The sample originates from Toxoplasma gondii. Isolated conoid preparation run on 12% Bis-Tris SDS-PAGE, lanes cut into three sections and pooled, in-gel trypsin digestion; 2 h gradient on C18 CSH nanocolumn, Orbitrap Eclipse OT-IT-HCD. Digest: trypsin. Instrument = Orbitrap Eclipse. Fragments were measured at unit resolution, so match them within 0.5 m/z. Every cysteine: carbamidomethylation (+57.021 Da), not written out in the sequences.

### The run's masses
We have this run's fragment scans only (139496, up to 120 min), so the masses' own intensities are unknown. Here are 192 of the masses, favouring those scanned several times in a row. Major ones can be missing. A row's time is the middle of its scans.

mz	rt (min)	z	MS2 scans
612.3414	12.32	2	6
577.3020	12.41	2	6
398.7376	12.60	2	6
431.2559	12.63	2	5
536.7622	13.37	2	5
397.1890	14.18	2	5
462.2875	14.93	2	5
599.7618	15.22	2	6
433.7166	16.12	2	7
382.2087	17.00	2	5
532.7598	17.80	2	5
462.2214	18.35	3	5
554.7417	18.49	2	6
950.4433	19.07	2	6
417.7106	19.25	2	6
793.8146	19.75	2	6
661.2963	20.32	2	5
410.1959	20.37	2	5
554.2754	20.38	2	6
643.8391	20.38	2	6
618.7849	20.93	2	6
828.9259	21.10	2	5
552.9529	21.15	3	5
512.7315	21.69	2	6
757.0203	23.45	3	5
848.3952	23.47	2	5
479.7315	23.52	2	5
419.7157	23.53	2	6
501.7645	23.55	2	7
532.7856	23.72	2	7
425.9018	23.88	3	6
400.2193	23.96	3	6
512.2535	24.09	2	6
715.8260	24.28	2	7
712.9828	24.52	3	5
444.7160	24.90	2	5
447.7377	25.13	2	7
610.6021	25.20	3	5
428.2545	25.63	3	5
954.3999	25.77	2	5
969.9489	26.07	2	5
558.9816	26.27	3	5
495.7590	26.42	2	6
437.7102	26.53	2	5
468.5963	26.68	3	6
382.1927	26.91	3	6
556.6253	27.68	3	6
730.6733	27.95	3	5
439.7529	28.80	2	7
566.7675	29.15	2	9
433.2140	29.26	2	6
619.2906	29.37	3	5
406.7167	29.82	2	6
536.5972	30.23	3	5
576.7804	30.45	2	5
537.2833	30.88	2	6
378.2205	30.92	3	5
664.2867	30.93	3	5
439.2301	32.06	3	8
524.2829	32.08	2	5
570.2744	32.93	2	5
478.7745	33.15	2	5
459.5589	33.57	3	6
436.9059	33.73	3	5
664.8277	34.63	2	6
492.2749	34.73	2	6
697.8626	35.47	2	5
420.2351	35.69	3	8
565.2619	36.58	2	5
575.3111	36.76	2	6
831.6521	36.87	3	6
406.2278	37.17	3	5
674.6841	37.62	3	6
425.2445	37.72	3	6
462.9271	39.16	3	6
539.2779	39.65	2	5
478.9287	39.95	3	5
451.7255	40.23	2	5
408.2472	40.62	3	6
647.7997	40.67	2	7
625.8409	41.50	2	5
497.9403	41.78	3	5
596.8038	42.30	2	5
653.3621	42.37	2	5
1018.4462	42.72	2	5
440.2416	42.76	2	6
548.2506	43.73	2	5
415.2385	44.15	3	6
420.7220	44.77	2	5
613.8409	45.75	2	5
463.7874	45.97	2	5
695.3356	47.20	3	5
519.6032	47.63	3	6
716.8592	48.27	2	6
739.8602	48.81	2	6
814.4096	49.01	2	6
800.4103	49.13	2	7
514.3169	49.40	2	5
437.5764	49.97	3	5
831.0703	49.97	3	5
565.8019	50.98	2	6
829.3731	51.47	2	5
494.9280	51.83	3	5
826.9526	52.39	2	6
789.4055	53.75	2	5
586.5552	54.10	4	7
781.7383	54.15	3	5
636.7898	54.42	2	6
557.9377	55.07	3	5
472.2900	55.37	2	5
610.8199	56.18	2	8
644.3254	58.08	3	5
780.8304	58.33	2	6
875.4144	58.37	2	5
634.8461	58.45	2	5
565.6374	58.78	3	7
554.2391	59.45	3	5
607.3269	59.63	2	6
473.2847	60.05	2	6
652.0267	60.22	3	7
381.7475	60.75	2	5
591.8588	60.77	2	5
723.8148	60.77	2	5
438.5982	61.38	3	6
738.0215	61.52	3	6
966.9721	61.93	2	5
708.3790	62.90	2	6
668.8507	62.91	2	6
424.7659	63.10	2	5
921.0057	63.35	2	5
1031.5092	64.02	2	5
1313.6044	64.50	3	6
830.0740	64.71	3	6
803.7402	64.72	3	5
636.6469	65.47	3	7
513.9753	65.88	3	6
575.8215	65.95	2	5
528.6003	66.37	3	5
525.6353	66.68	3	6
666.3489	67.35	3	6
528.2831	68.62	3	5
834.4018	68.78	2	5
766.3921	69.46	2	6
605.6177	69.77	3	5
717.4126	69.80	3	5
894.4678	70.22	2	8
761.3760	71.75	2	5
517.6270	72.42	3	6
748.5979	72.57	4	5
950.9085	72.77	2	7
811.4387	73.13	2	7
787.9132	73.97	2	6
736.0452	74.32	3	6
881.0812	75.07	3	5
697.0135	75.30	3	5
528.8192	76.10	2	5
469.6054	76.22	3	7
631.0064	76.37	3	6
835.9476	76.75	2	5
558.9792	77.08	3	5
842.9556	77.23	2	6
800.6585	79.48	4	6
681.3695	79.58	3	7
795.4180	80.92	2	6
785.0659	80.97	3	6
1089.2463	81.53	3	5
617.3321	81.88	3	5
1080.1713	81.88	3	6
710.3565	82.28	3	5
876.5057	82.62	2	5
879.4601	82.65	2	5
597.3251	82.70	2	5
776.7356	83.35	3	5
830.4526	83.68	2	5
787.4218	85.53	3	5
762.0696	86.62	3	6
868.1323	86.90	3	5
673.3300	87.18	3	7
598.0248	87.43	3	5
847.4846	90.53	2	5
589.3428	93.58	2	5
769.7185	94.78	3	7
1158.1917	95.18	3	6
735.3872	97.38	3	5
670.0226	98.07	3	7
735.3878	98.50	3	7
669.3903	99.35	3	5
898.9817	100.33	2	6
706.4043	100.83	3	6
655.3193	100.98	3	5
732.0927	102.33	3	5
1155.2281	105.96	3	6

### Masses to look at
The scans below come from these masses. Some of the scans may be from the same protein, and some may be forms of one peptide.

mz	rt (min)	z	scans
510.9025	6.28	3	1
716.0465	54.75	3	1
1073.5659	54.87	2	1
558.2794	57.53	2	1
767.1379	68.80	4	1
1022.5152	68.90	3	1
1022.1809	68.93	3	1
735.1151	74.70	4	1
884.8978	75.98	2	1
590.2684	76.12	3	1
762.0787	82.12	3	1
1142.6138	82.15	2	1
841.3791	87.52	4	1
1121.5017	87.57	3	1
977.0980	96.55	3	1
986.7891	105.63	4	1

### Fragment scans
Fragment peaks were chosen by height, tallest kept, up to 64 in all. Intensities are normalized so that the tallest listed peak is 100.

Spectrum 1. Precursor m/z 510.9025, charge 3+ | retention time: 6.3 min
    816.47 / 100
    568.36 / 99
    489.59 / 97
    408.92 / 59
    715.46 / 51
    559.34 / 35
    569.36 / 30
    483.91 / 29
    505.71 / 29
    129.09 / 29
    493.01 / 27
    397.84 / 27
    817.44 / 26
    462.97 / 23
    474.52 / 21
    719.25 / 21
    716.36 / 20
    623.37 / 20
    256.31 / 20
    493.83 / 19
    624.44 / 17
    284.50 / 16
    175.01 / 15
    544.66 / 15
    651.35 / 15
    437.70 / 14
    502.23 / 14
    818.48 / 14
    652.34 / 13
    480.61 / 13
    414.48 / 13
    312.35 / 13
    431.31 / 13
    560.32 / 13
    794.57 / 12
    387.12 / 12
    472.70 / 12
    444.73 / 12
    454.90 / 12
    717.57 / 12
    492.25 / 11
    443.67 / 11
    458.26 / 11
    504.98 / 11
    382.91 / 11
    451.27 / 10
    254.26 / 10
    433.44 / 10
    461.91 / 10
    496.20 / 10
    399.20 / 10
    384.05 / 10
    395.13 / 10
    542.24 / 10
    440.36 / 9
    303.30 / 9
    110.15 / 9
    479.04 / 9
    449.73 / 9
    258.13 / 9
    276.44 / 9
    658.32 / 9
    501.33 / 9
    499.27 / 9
Peptide call: RPEQGM(+15.99)PCQQQR
How sure: confident, 98%
Annotation: 129.09 -> a1; 175.01 -> y1; 254.26 -> b2; 256.31 -> b4 2+; 303.30 -> y2; 408.92 -> y6 2+; 431.31 -> y3; 559.34 -> y4; 560.32 -> y4 isotope; 568.36 -> b5; 569.36 -> b5 isotope; 715.46 -> b6; 716.36 -> b6 isotope; 719.25 -> y5; 816.47 -> y6; 817.44 -> y6 isotope

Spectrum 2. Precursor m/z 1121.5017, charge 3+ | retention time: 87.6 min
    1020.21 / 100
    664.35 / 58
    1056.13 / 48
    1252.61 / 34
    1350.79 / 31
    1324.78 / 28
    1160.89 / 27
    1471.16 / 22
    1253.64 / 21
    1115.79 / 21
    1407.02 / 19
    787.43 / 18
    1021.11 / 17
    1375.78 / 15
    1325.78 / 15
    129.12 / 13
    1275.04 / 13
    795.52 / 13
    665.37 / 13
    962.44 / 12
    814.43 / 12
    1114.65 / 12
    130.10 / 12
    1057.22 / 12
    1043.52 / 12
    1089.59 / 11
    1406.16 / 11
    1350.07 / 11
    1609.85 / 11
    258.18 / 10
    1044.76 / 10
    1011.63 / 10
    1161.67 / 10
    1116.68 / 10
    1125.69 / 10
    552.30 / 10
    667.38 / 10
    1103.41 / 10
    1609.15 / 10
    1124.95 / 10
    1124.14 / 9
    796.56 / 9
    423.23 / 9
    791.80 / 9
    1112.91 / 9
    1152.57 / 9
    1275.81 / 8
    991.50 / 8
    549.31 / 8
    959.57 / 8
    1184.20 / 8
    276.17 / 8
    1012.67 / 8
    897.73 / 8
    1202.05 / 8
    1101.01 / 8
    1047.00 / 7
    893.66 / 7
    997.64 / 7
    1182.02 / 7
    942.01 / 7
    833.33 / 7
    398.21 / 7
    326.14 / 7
Peptide call: NYRDDPFASADWRAEEDPLATQFDEFEK
How sure: confident, 99%
Annotation: 129.12 -> y1-H2O; 258.18 -> y2-H2O; 276.17 -> y2; 423.23 -> y3; 549.31 -> b4; 552.30 -> y4; 664.35 -> b5; 665.37 -> b5 isotope; 667.38 -> y5; 795.52 -> y20 3+; 814.43 -> y6; 833.33 -> b14 2+; 962.44 -> b16 2+ or b8-NH3; 1020.21 -> b17 2+; 1043.52 -> y8; 1047.00 -> y17-H2O 2+; 1056.13 -> y17 2+; 1114.65 -> y9; 1115.79 -> prec-H2O 3+; 1124.95 -> b19 2+; 1160.89 -> b20 2+; 1202.05 -> b21-H2O 2+; 1252.61 -> b11; 1253.64 -> b11 isotope; 1275.04 -> b22 2+; 1324.78 -> y11; 1325.78 -> y11 isotope; 1350.07 -> y23 2+; 1406.16 -> b24 2+; 1609.15 -> b27 2+

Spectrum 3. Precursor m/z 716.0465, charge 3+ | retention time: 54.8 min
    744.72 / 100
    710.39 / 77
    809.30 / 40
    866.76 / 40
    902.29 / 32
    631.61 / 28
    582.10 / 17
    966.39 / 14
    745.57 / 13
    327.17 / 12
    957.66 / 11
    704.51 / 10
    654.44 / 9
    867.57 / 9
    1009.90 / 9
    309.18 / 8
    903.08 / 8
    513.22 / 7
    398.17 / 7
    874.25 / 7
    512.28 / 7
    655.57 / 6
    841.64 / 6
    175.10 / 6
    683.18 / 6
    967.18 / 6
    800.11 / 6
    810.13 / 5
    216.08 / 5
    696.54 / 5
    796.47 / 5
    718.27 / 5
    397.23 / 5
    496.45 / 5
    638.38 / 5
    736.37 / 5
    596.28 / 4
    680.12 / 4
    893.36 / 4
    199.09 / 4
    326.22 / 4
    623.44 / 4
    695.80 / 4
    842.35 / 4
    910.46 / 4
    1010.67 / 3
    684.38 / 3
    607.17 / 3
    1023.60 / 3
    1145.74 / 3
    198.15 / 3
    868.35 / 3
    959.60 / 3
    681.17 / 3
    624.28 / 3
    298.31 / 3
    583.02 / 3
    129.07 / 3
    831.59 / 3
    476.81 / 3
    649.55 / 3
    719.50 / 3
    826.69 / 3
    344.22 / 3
Peptide call: QSQADEPEVPLLRPSQPVR
How sure: confident, 99%
Annotation: 175.10 -> y1; 198.15 -> b2-H2O; 199.09 -> b2-NH3; 216.08 -> b2; 326.22 -> b3-H2O; 327.17 -> b3-NH3; 344.22 -> b3; 397.23 -> b4-H2O; 398.17 -> b4-NH3; 512.28 -> b5-H2O; 513.22 -> b5-NH3; 582.10 -> y10 2+; 631.61 -> y11 2+; 654.44 -> b12 2+; 710.39 -> prec-H2O 3+; 744.72 -> y13 2+; 809.30 -> y14 2+; 866.76 -> y15 2+; 902.29 -> y16 2+; 966.39 -> y17 2+ or b9-H2O; 1009.90 -> y18 2+

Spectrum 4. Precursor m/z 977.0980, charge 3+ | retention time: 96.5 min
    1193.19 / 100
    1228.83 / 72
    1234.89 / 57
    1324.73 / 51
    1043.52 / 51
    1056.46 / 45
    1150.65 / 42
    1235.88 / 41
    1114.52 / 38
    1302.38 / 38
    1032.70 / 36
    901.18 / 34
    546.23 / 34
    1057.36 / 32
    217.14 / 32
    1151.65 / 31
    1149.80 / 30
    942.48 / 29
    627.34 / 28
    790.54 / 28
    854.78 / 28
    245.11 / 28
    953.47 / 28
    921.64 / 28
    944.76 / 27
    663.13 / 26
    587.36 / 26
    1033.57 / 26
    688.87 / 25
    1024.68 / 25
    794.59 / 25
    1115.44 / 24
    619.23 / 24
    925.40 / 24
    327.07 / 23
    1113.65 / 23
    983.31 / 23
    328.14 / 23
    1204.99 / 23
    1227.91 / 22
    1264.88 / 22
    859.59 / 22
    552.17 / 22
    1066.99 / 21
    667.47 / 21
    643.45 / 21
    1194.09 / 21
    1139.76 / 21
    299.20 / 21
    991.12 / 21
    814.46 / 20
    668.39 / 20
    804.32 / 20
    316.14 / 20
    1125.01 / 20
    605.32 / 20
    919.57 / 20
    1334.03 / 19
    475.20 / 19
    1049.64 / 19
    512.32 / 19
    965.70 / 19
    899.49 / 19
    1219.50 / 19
Relative to scan 2, the neutral mass is about 433.21 Da lighter. Recurring here: that scan's y4, y5, y6, y8, y9, y11 and y17 2+.
Peptide call: DDPFASADWRAEEDPLATQFDEFEK
How sure: confident, 99%
Annotation: 475.20 -> b4; 546.23 -> b5; 552.17 -> y4; 605.32 -> a6; 667.47 -> y5; 794.59 -> b14-H2O 2+; 814.46 -> y6; 899.49 -> b16-H2O 2+; 925.40 -> y7-NH3; 942.48 -> y7; 1043.52 -> y8; 1049.64 -> b19-H2O 2+; 1056.46 -> y17 2+; 1113.65 -> y18 2+; 1114.52 -> y9; 1115.44 -> y9 isotope; 1324.73 -> y11

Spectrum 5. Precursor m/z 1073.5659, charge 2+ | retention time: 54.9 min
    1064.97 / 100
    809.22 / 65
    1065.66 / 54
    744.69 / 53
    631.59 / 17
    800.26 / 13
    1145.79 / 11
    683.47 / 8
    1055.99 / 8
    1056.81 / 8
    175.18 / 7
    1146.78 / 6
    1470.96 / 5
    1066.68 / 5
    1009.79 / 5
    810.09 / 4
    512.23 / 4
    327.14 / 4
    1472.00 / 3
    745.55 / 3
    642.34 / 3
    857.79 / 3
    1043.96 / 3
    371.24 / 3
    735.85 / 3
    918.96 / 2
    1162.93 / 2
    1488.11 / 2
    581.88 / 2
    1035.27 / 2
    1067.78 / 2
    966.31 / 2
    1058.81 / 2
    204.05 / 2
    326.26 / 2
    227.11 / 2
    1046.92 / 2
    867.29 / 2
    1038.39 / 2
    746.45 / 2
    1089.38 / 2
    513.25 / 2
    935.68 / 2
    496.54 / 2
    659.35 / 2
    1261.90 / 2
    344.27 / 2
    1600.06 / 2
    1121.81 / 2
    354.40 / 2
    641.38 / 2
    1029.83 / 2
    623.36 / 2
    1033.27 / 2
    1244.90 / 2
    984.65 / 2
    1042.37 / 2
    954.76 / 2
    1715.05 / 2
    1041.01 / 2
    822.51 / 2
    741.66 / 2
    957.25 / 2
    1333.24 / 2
Same neutral mass as scan 3, at another charge and at about the same time. Recurring here: scan 3's y1, y10 2+, y11 2+, y13 2+, y14 2+ and y18 2+.
Peptide call: QSQADEPEVPLLRPSQPVR
How sure: confident, 99%
Annotation: 175.18 -> y1; 326.26 -> b3-H2O; 327.14 -> b3-NH3; 371.24 -> y3; 512.23 -> b5-H2O; 581.88 -> y10 2+; 631.59 -> y11 2+; 642.34 -> b6-NH3; 683.47 -> y6; 744.69 -> y13 2+; 800.26 -> y14-H2O 2+; 809.22 -> y14 2+; 867.29 -> b8-H2O; 1009.79 -> y18 2+; 1064.97 -> prec-H2O 2+; 1065.66 -> y9; 1066.68 -> y9 isotope; 1145.79 -> y10-NH3; 1146.78 -> y10-NH3 isotope; 1162.93 -> y10; 1470.96 -> y13-NH3; 1472.00 -> y13-NH3 isotope; 1488.11 -> y13

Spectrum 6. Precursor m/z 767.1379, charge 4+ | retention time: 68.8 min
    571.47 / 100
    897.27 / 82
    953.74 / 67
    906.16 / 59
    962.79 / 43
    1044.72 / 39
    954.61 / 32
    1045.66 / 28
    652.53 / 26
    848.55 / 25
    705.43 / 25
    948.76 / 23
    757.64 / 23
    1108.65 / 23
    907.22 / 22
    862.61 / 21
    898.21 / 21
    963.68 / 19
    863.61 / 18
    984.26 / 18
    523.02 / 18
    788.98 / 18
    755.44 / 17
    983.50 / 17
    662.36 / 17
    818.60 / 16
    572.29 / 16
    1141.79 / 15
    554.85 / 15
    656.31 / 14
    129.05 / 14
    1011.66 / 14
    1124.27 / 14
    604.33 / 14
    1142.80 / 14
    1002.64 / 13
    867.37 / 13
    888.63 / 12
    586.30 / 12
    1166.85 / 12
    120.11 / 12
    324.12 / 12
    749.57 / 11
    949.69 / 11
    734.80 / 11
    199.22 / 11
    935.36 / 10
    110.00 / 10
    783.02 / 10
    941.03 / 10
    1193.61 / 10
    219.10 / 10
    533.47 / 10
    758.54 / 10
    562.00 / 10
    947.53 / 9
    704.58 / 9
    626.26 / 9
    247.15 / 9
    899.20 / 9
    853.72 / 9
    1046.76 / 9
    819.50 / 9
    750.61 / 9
Peptide call: VFIEHEPGNSVTHEFSLPPELTEAEKK picked at isotope +1
How sure: confident, 98%
Annotation: 110.00 -> immonium H; 120.11 -> immonium F; 247.15 -> b2; 523.02 -> y9 2+; 571.47 -> y10 2+; 604.33 -> y5; 626.26 -> b5; 705.43 -> y6; 755.44 -> b6; 788.98 -> b14 2+; 818.60 -> y7; 819.50 -> y7 isotope; 862.61 -> b15 2+; 906.16 -> b16 2+; 947.53 -> y8; 953.74 -> b17-H2O 2+; 962.79 -> b17 2+; 1044.72 -> y9; 1045.66 -> y9 isotope; 1124.27 -> b20 2+; 1141.79 -> y10; 1142.80 -> y10 isotope

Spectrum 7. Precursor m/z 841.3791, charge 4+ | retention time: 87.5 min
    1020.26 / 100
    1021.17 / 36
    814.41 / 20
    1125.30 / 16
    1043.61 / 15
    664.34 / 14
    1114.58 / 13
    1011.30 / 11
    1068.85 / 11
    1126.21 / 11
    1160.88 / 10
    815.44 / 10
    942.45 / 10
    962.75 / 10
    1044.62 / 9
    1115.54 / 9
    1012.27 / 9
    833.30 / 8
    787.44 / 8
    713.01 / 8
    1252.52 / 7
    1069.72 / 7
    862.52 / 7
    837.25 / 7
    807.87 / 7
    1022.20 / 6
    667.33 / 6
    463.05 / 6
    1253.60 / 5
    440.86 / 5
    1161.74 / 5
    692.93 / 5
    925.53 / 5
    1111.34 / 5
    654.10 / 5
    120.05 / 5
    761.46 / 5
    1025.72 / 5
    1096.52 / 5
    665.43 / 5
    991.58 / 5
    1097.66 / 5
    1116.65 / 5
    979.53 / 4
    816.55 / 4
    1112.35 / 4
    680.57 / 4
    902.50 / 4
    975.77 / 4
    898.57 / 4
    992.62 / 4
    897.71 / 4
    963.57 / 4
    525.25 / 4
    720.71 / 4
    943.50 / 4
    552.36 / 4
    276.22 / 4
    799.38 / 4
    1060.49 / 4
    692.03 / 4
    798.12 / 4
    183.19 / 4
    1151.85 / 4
The same neutral mass as scan 2, in a different charge state and at about the same time. Recurring here: scan 2's b19 2+, b20 2+, y2, y4, y5, y6, y8 and y9.
Peptide call: NYRDDPFASADWRAEEDPLATQFDEFEK
How sure: confident, 99%
Annotation: 120.05 -> immonium F; 276.22 -> y2; 552.36 -> y4; 664.34 -> b5; 665.43 -> b5 isotope; 667.33 -> y5; 761.46 -> b6; 814.41 -> y6; 815.44 -> y6 isotope; 833.30 -> b14 2+; 925.53 -> y7-NH3; 942.45 -> y7; 943.50 -> y7 isotope; 962.75 -> b16 2+; 979.53 -> b8; 1011.30 -> b17-H2O 2+ or b17-NH3 2+; 1020.26 -> b17 2+; 1043.61 -> y8; 1044.62 -> y8 isotope; 1068.85 -> b18 2+; 1096.52 -> y9-H2O; 1114.58 -> y9; 1115.54 -> y9 isotope; 1125.30 -> b19 2+; 1160.88 -> b20 2+; 1252.52 -> b11; 1253.60 -> b11 isotope

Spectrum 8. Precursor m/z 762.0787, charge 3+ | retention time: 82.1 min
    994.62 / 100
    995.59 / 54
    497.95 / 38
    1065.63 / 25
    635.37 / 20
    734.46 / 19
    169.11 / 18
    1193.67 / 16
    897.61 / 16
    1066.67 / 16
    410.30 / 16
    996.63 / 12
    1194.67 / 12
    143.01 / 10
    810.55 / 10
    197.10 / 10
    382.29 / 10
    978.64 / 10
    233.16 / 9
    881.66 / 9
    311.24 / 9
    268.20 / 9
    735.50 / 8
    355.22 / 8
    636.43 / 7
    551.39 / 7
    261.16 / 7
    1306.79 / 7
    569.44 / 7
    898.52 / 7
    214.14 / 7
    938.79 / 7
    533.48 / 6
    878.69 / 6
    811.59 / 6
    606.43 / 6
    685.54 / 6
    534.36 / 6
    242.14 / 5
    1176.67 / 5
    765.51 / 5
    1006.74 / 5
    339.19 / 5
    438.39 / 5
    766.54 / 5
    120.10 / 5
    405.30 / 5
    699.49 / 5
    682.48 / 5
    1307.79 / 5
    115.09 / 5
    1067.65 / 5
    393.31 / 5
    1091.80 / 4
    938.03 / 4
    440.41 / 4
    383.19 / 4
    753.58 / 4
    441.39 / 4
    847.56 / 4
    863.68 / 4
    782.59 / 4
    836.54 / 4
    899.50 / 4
Peptide call: AAAPVPVGTTLLQAPYVTETER
How sure: confident, 99%
Annotation: 115.09 -> a2; 143.01 -> b2; 214.14 -> b3; 311.24 -> b4; 382.29 -> a5; 405.30 -> y3; 410.30 -> b5; 497.95 -> y8 2+; 533.48 -> y9 2+; 606.43 -> b7; 635.37 -> y5; 636.43 -> y5 isotope; 685.54 -> b15-H2O 2+; 734.46 -> y6; 735.50 -> y6 isotope; 847.56 -> b10-H2O; 897.61 -> y7; 898.52 -> y7 isotope; 938.03 -> y17 2+; 978.64 -> b11; 994.62 -> y8; 995.59 -> y8 isotope; 1065.63 -> y9; 1066.67 -> y9 isotope; 1091.80 -> b12; 1176.67 -> y10-NH3; 1193.67 -> y10; 1194.67 -> y10 isotope; 1306.79 -> y11; 1307.79 -> y11 isotope

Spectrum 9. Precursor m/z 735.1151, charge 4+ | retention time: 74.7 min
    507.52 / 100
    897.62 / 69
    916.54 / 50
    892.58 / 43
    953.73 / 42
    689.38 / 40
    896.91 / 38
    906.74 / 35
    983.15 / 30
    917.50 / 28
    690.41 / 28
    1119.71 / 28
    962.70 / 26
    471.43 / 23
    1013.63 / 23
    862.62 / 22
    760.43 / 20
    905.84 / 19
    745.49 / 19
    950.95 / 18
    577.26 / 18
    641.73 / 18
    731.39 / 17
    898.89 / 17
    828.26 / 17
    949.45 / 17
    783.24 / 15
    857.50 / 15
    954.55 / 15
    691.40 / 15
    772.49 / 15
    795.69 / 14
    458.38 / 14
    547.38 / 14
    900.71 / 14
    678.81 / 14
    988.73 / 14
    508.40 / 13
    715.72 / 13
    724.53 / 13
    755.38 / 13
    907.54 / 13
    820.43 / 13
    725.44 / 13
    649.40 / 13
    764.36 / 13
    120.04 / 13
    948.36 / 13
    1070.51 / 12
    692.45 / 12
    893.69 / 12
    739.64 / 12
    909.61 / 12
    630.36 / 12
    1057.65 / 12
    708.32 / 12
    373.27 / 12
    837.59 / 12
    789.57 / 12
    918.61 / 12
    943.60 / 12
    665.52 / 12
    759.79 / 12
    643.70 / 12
Peptide call: VFIEHEPGNSVTHEFSLPPELTEAEK picked at isotope +1
How sure: fairly confident, 85%
Competing matches: none of these (doubtful, 15%)
Annotation: 120.04 -> immonium F; 507.52 -> y9 2+; 577.26 -> y5; 724.53 -> b13 2+; 745.49 -> y13 2+; 755.38 -> b6; 862.62 -> b15 2+; 896.91 -> b16-H2O 2+; 909.61 -> b8; 916.54 -> y8; 917.50 -> y8 isotope; 953.73 -> b17-H2O 2+; 962.70 -> b17 2+; 1013.63 -> y9

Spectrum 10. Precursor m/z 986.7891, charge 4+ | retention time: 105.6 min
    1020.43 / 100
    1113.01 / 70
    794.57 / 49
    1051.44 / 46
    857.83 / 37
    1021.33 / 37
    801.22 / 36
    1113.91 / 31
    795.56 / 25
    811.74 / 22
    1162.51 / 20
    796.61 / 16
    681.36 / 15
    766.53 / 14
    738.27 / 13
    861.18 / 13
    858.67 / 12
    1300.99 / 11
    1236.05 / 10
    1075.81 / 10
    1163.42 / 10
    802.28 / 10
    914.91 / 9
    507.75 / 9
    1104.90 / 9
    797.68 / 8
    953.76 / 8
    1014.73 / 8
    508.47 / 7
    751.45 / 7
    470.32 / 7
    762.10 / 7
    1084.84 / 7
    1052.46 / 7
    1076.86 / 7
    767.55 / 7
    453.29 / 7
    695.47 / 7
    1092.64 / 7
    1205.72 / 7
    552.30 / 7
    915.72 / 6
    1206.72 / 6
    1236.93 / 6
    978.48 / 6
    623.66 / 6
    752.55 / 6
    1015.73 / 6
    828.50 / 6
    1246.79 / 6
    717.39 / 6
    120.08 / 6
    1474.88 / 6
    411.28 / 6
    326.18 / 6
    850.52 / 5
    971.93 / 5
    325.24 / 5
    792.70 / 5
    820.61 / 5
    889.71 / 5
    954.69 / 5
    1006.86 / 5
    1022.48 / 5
Peptide call: ARELPQVPPEEVEFVGQPLDIPPLRPEDILGLPQR
How sure: fairly confident, 90%
Annotation: 120.08 -> immonium F; 453.29 -> b4-NH3; 470.32 -> b4; 552.30 -> y5-H2O; 695.47 -> b6; 738.27 -> b13 2+; 766.53 -> a7; 794.57 -> b7; 795.56 -> b7 isotope; 801.22 -> y14 2+; 811.74 -> b14 2+; 857.83 -> y15 2+; 861.18 -> b15 2+; 889.71 -> b16 2+; 914.91 -> y16 2+; 953.76 -> b17 2+; 1020.43 -> y18 2+; 1113.01 -> y20 2+; 1162.51 -> y21 2+; 1236.05 -> y22 2+; 1246.79 -> b11; 1474.88 -> b13

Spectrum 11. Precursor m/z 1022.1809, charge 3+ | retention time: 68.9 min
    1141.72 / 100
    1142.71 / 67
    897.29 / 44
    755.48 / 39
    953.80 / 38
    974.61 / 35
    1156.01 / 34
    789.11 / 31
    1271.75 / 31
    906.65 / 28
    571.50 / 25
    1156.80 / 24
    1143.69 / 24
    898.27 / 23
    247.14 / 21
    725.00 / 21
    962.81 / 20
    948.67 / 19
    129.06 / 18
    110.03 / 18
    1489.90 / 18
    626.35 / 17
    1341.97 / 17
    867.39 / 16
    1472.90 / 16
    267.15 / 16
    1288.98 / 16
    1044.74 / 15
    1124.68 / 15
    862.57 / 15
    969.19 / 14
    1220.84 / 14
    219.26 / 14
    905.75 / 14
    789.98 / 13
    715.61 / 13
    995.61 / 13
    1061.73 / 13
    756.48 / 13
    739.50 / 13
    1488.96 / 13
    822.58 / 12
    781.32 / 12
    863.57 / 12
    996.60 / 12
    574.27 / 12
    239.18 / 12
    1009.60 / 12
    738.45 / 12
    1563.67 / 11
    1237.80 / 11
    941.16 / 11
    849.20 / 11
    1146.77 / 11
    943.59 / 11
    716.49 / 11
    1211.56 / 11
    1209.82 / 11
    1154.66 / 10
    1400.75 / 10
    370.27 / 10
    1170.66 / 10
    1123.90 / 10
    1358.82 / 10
Peptide call: VFIEHEPGNSVTHEFSLPPELTEAEKK
How sure: fairly confident, 90%
Annotation: 110.03 -> immonium H; 219.26 -> a2; 247.14 -> b2; 571.50 -> y10 2+; 626.35 -> b5; 715.61 -> b13-H2O 2+; 755.48 -> b6; 756.48 -> b6 isotope; 789.11 -> b14 2+; 862.57 -> b15 2+; 897.29 -> b16-H2O 2+; 953.80 -> b17-H2O 2+; 962.81 -> b17 2+; 969.19 -> y17-H2O 2+; 995.61 -> a9; 1044.74 -> y9; 1141.72 -> y10; 1142.71 -> y10 isotope; 1146.77 -> y21-H2O 2+; 1156.01 -> y21 2+; 1209.82 -> b11; 1237.80 -> y11-NH3; 1288.98 -> y23 2+; 1341.97 -> y12; 1488.96 -> y13

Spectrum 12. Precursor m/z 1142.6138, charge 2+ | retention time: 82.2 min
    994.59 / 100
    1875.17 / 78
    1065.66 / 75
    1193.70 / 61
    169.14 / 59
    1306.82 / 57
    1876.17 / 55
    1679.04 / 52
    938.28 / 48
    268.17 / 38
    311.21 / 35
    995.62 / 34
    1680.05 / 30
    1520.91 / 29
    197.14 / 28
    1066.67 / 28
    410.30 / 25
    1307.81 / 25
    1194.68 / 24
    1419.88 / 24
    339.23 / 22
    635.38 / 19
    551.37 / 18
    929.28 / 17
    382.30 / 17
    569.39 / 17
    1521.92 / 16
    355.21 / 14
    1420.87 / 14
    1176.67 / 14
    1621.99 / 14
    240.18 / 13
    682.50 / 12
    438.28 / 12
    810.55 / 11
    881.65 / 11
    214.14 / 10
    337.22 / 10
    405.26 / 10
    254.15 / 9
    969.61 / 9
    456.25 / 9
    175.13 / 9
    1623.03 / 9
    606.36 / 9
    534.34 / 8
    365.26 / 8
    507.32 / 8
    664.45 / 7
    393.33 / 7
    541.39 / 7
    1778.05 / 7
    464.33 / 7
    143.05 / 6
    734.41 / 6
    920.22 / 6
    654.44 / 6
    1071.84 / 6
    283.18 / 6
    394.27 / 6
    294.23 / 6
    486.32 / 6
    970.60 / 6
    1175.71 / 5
Same neutral mass as scan 8, at another charge and at about the same time. The peaks in common include that scan's y3, y5, y6, y8, y9, y10, y11 and y17 2+.
Peptide call: AAAPVPVGTTLLQAPYVTETER
How sure: confident, 99%
Annotation: 143.05 -> b2; 175.13 -> y1; 214.14 -> b3; 283.18 -> a4; 294.23 -> b4-NH3; 311.21 -> b4; 382.30 -> a5; 393.33 -> b5-NH3; 405.26 -> y3; 410.30 -> b5; 507.32 -> b6; 534.34 -> y4; 606.36 -> b7; 635.38 -> y5; 734.41 -> y6; 929.28 -> y17-H2O 2+; 938.28 -> y17 2+; 994.59 -> y8; 995.62 -> y8 isotope; 1065.66 -> y9; 1066.67 -> y9 isotope; 1071.84 -> y20 2+; 1175.71 -> y10-H2O; 1176.67 -> y10-NH3; 1193.70 -> y10; 1194.68 -> y10 isotope; 1306.82 -> y11; 1307.81 -> y11 isotope; 1419.88 -> y12; 1420.87 -> y12 isotope; 1520.91 -> y13; 1521.92 -> y13 isotope; 1621.99 -> y14; 1623.03 -> y14 isotope; 1679.04 -> y15; 1680.05 -> y15 isotope; 1778.05 -> y16; 1875.17 -> y17; 1876.17 -> y17 isotope

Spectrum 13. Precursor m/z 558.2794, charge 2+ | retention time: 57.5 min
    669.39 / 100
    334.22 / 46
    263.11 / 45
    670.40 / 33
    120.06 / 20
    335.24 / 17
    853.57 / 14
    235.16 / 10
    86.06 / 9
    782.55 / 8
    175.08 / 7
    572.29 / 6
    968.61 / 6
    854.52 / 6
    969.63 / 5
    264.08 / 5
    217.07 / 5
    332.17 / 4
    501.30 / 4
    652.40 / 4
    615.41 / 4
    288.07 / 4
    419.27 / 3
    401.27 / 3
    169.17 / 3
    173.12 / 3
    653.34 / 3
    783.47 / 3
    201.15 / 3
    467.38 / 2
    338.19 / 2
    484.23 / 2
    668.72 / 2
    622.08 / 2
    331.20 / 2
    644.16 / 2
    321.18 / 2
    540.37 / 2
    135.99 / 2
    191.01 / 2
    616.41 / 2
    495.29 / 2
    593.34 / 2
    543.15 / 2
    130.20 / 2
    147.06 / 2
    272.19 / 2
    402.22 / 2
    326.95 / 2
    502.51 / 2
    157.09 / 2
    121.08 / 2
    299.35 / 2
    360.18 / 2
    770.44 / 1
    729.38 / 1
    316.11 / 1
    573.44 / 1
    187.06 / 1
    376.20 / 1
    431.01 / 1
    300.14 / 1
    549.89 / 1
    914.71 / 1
Peptide call: FDALPAYYR
How sure: confident, 99%
Annotation: 86.06 -> immonium L/I; 175.08 -> y1; 235.16 -> a2; 263.11 -> b2; 321.18 -> y2-NH3; 334.22 -> b3; 338.19 -> y2; 419.27 -> a4; 484.23 -> y3-NH3; 501.30 -> y3; 572.29 -> y4; 573.44 -> y4 isotope; 615.41 -> b6; 616.41 -> b6 isotope; 652.40 -> y5-NH3; 669.39 -> y5; 670.40 -> y5 isotope; 782.55 -> y6; 783.47 -> y6 isotope; 853.57 -> y7; 854.52 -> y7 isotope; 968.61 -> y8

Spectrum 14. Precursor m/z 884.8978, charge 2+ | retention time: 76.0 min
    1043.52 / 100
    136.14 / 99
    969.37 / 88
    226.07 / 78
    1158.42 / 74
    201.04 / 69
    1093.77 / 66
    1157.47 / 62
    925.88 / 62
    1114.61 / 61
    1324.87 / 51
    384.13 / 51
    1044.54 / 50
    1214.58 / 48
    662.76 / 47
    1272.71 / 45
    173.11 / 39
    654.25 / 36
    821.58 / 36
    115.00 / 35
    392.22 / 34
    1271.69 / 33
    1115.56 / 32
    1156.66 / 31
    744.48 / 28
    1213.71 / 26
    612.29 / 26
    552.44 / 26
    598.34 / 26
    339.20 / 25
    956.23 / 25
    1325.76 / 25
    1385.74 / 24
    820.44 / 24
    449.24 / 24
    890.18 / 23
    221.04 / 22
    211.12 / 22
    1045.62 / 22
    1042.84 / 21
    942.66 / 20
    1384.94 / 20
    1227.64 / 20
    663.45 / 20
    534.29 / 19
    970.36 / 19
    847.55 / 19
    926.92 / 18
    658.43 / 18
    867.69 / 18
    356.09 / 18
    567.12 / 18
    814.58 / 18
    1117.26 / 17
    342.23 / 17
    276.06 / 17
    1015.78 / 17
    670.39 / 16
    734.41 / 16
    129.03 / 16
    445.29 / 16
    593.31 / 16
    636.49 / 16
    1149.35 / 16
Against scan 4, this peptide measures about 1160.49 Da lighter. The peaks in common include scan 4's y4, y6, y7, y8, y9 and y11.
Peptide call: AEEDPLATQFDEFEK
How sure: confident, 99%
Annotation: 129.03 -> y1-H2O; 173.11 -> a2; 201.04 -> b2; 276.06 -> y2; 445.29 -> b4; 534.29 -> y4-H2O; 552.44 -> y4; 662.76 -> y11 2+; 814.58 -> y6; 942.66 -> y7; 1043.52 -> y8; 1044.54 -> y8 isotope; 1114.61 -> y9; 1115.56 -> y9 isotope; 1227.64 -> y10; 1324.87 -> y11; 1325.76 -> y11 isotope

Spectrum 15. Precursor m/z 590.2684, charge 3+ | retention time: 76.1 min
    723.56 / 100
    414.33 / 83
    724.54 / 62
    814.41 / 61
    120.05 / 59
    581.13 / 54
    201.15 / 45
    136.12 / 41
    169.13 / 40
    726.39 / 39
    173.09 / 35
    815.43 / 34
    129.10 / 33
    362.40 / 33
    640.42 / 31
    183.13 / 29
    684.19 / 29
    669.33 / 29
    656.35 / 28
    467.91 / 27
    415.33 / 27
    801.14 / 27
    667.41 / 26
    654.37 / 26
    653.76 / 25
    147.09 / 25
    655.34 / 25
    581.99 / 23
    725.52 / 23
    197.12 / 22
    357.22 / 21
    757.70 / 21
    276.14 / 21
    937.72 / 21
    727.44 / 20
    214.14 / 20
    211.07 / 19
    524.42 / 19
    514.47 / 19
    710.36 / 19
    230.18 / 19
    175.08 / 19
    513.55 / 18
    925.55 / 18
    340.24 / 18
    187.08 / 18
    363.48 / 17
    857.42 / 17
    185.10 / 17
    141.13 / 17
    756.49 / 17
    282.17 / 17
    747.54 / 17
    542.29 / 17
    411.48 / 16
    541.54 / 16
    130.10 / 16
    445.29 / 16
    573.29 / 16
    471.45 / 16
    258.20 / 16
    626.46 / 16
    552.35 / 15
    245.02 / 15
The same neutral mass as scan 14, in a different charge state and at about the same time. Recurring here: that scan's b2, b4, y2, y4 and y6.
Peptide call: AEEDPLATQFDEFEK
How sure: confident, 99%
Annotation: 120.05 -> immonium F; 129.10 -> y1-H2O; 147.09 -> y1; 173.09 -> a2; 183.13 -> b2-H2O; 201.15 -> b2; 258.20 -> y2-H2O; 276.14 -> y2; 414.33 -> b8 2+; 445.29 -> b4; 542.29 -> b5; 552.35 -> y4; 667.41 -> y5; 726.39 -> b7; 727.44 -> b7 isotope; 747.54 -> b13 2+; 814.41 -> y6; 815.43 -> y6 isotope

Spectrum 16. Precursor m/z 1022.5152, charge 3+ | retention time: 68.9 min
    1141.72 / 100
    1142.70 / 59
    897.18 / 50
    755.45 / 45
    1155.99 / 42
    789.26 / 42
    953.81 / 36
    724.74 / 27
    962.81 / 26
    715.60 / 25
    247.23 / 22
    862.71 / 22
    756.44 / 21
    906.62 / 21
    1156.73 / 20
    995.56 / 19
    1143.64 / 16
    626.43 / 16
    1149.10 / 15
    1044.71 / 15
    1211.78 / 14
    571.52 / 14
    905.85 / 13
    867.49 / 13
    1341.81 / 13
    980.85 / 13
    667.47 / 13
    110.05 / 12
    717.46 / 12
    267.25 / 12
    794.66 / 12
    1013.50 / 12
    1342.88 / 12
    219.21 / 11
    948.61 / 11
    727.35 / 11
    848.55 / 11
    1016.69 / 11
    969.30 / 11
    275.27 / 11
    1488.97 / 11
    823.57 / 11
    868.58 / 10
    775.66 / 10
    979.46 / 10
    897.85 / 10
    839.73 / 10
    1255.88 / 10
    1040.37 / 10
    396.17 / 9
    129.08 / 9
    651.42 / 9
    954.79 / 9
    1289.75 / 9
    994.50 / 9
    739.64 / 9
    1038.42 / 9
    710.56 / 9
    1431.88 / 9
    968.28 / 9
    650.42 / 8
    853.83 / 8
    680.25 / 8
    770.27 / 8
Peptide call: VFIEHEPGNSVTHEFSLPPELTEAEKK picked at isotope +1
How sure: fairly confident, 85%
Competing matches: none of these (doubtful, 15%)
Annotation: 110.05 -> immonium H; 219.21 -> a2; 247.23 -> b2; 275.27 -> y2; 571.52 -> y10 2+; 626.43 -> b5; 715.60 -> b13-H2O 2+; 724.74 -> b13 2+; 755.45 -> b6; 756.44 -> b6 isotope; 789.26 -> b14 2+; 862.71 -> b15 2+; 897.18 -> b16-H2O 2+; 953.81 -> b17-H2O 2+; 962.81 -> b17 2+; 995.56 -> a9; 1044.71 -> y9; 1141.72 -> y10; 1142.70 -> y10 isotope; 1155.99 -> y21 2+; 1341.81 -> y12; 1342.88 -> y12 isotope; 1488.97 -> y13

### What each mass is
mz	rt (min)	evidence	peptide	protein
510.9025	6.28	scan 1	RPEQGM(+15.99)PCQQQR	Uncharacterized protein (A0A125YQW3)
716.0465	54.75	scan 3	QSQADEPEVPLLRPSQPVR	Uncharacterized protein (A0A125YQW3)
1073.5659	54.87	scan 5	QSQADEPEVPLLRPSQPVR	Uncharacterized protein (A0A125YQW3)
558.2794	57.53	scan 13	FDALPAYYR	Uncharacterized protein (A0A125YQW3)
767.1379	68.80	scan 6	VFIEHEPGNSVTHEFSLPPELTEAEKK picked at isotope +1	Uncharacterized protein (A0A125YQW3)
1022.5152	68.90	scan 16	VFIEHEPGNSVTHEFSLPPELTEAEKK picked at isotope +1	Uncharacterized protein (A0A125YQW3)
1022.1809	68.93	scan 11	VFIEHEPGNSVTHEFSLPPELTEAEKK	Uncharacterized protein (A0A125YQW3)
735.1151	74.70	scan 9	VFIEHEPGNSVTHEFSLPPELTEAEK picked at isotope +1	Uncharacterized protein (A0A125YQW3)
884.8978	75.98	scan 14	AEEDPLATQFDEFEK	Uncharacterized protein (A0A125YQW3)
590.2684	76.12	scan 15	AEEDPLATQFDEFEK	Uncharacterized protein (A0A125YQW3)
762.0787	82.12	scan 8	AAAPVPVGTTLLQAPYVTETER	Uncharacterized protein (A0A125YQW3)
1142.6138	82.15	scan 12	AAAPVPVGTTLLQAPYVTETER	Uncharacterized protein (A0A125YQW3)
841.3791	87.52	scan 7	NYRDDPFASADWRAEEDPLATQFDEFEK	Uncharacterized protein (A0A125YQW3)
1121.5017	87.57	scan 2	NYRDDPFASADWRAEEDPLATQFDEFEK	Uncharacterized protein (A0A125YQW3)
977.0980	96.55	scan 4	DDPFASADWRAEEDPLATQFDEFEK	Uncharacterized protein (A0A125YQW3)
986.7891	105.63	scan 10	ARELPQVPPEEVEFVGQPLDIPPLRPEDILGLPQR	Uncharacterized protein (A0A125YQW3)

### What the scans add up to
- Scans 1, 2, 3, 4, 5, 6, 7, 8, 9, 10, 11, 12, 13, 14, 15 and 16: 10 peptides of Uncharacterized protein (TGME49_293540, A0A125YQW3). These scans cover residues 476-502, 547-662 and 668-676 of its 713 residues.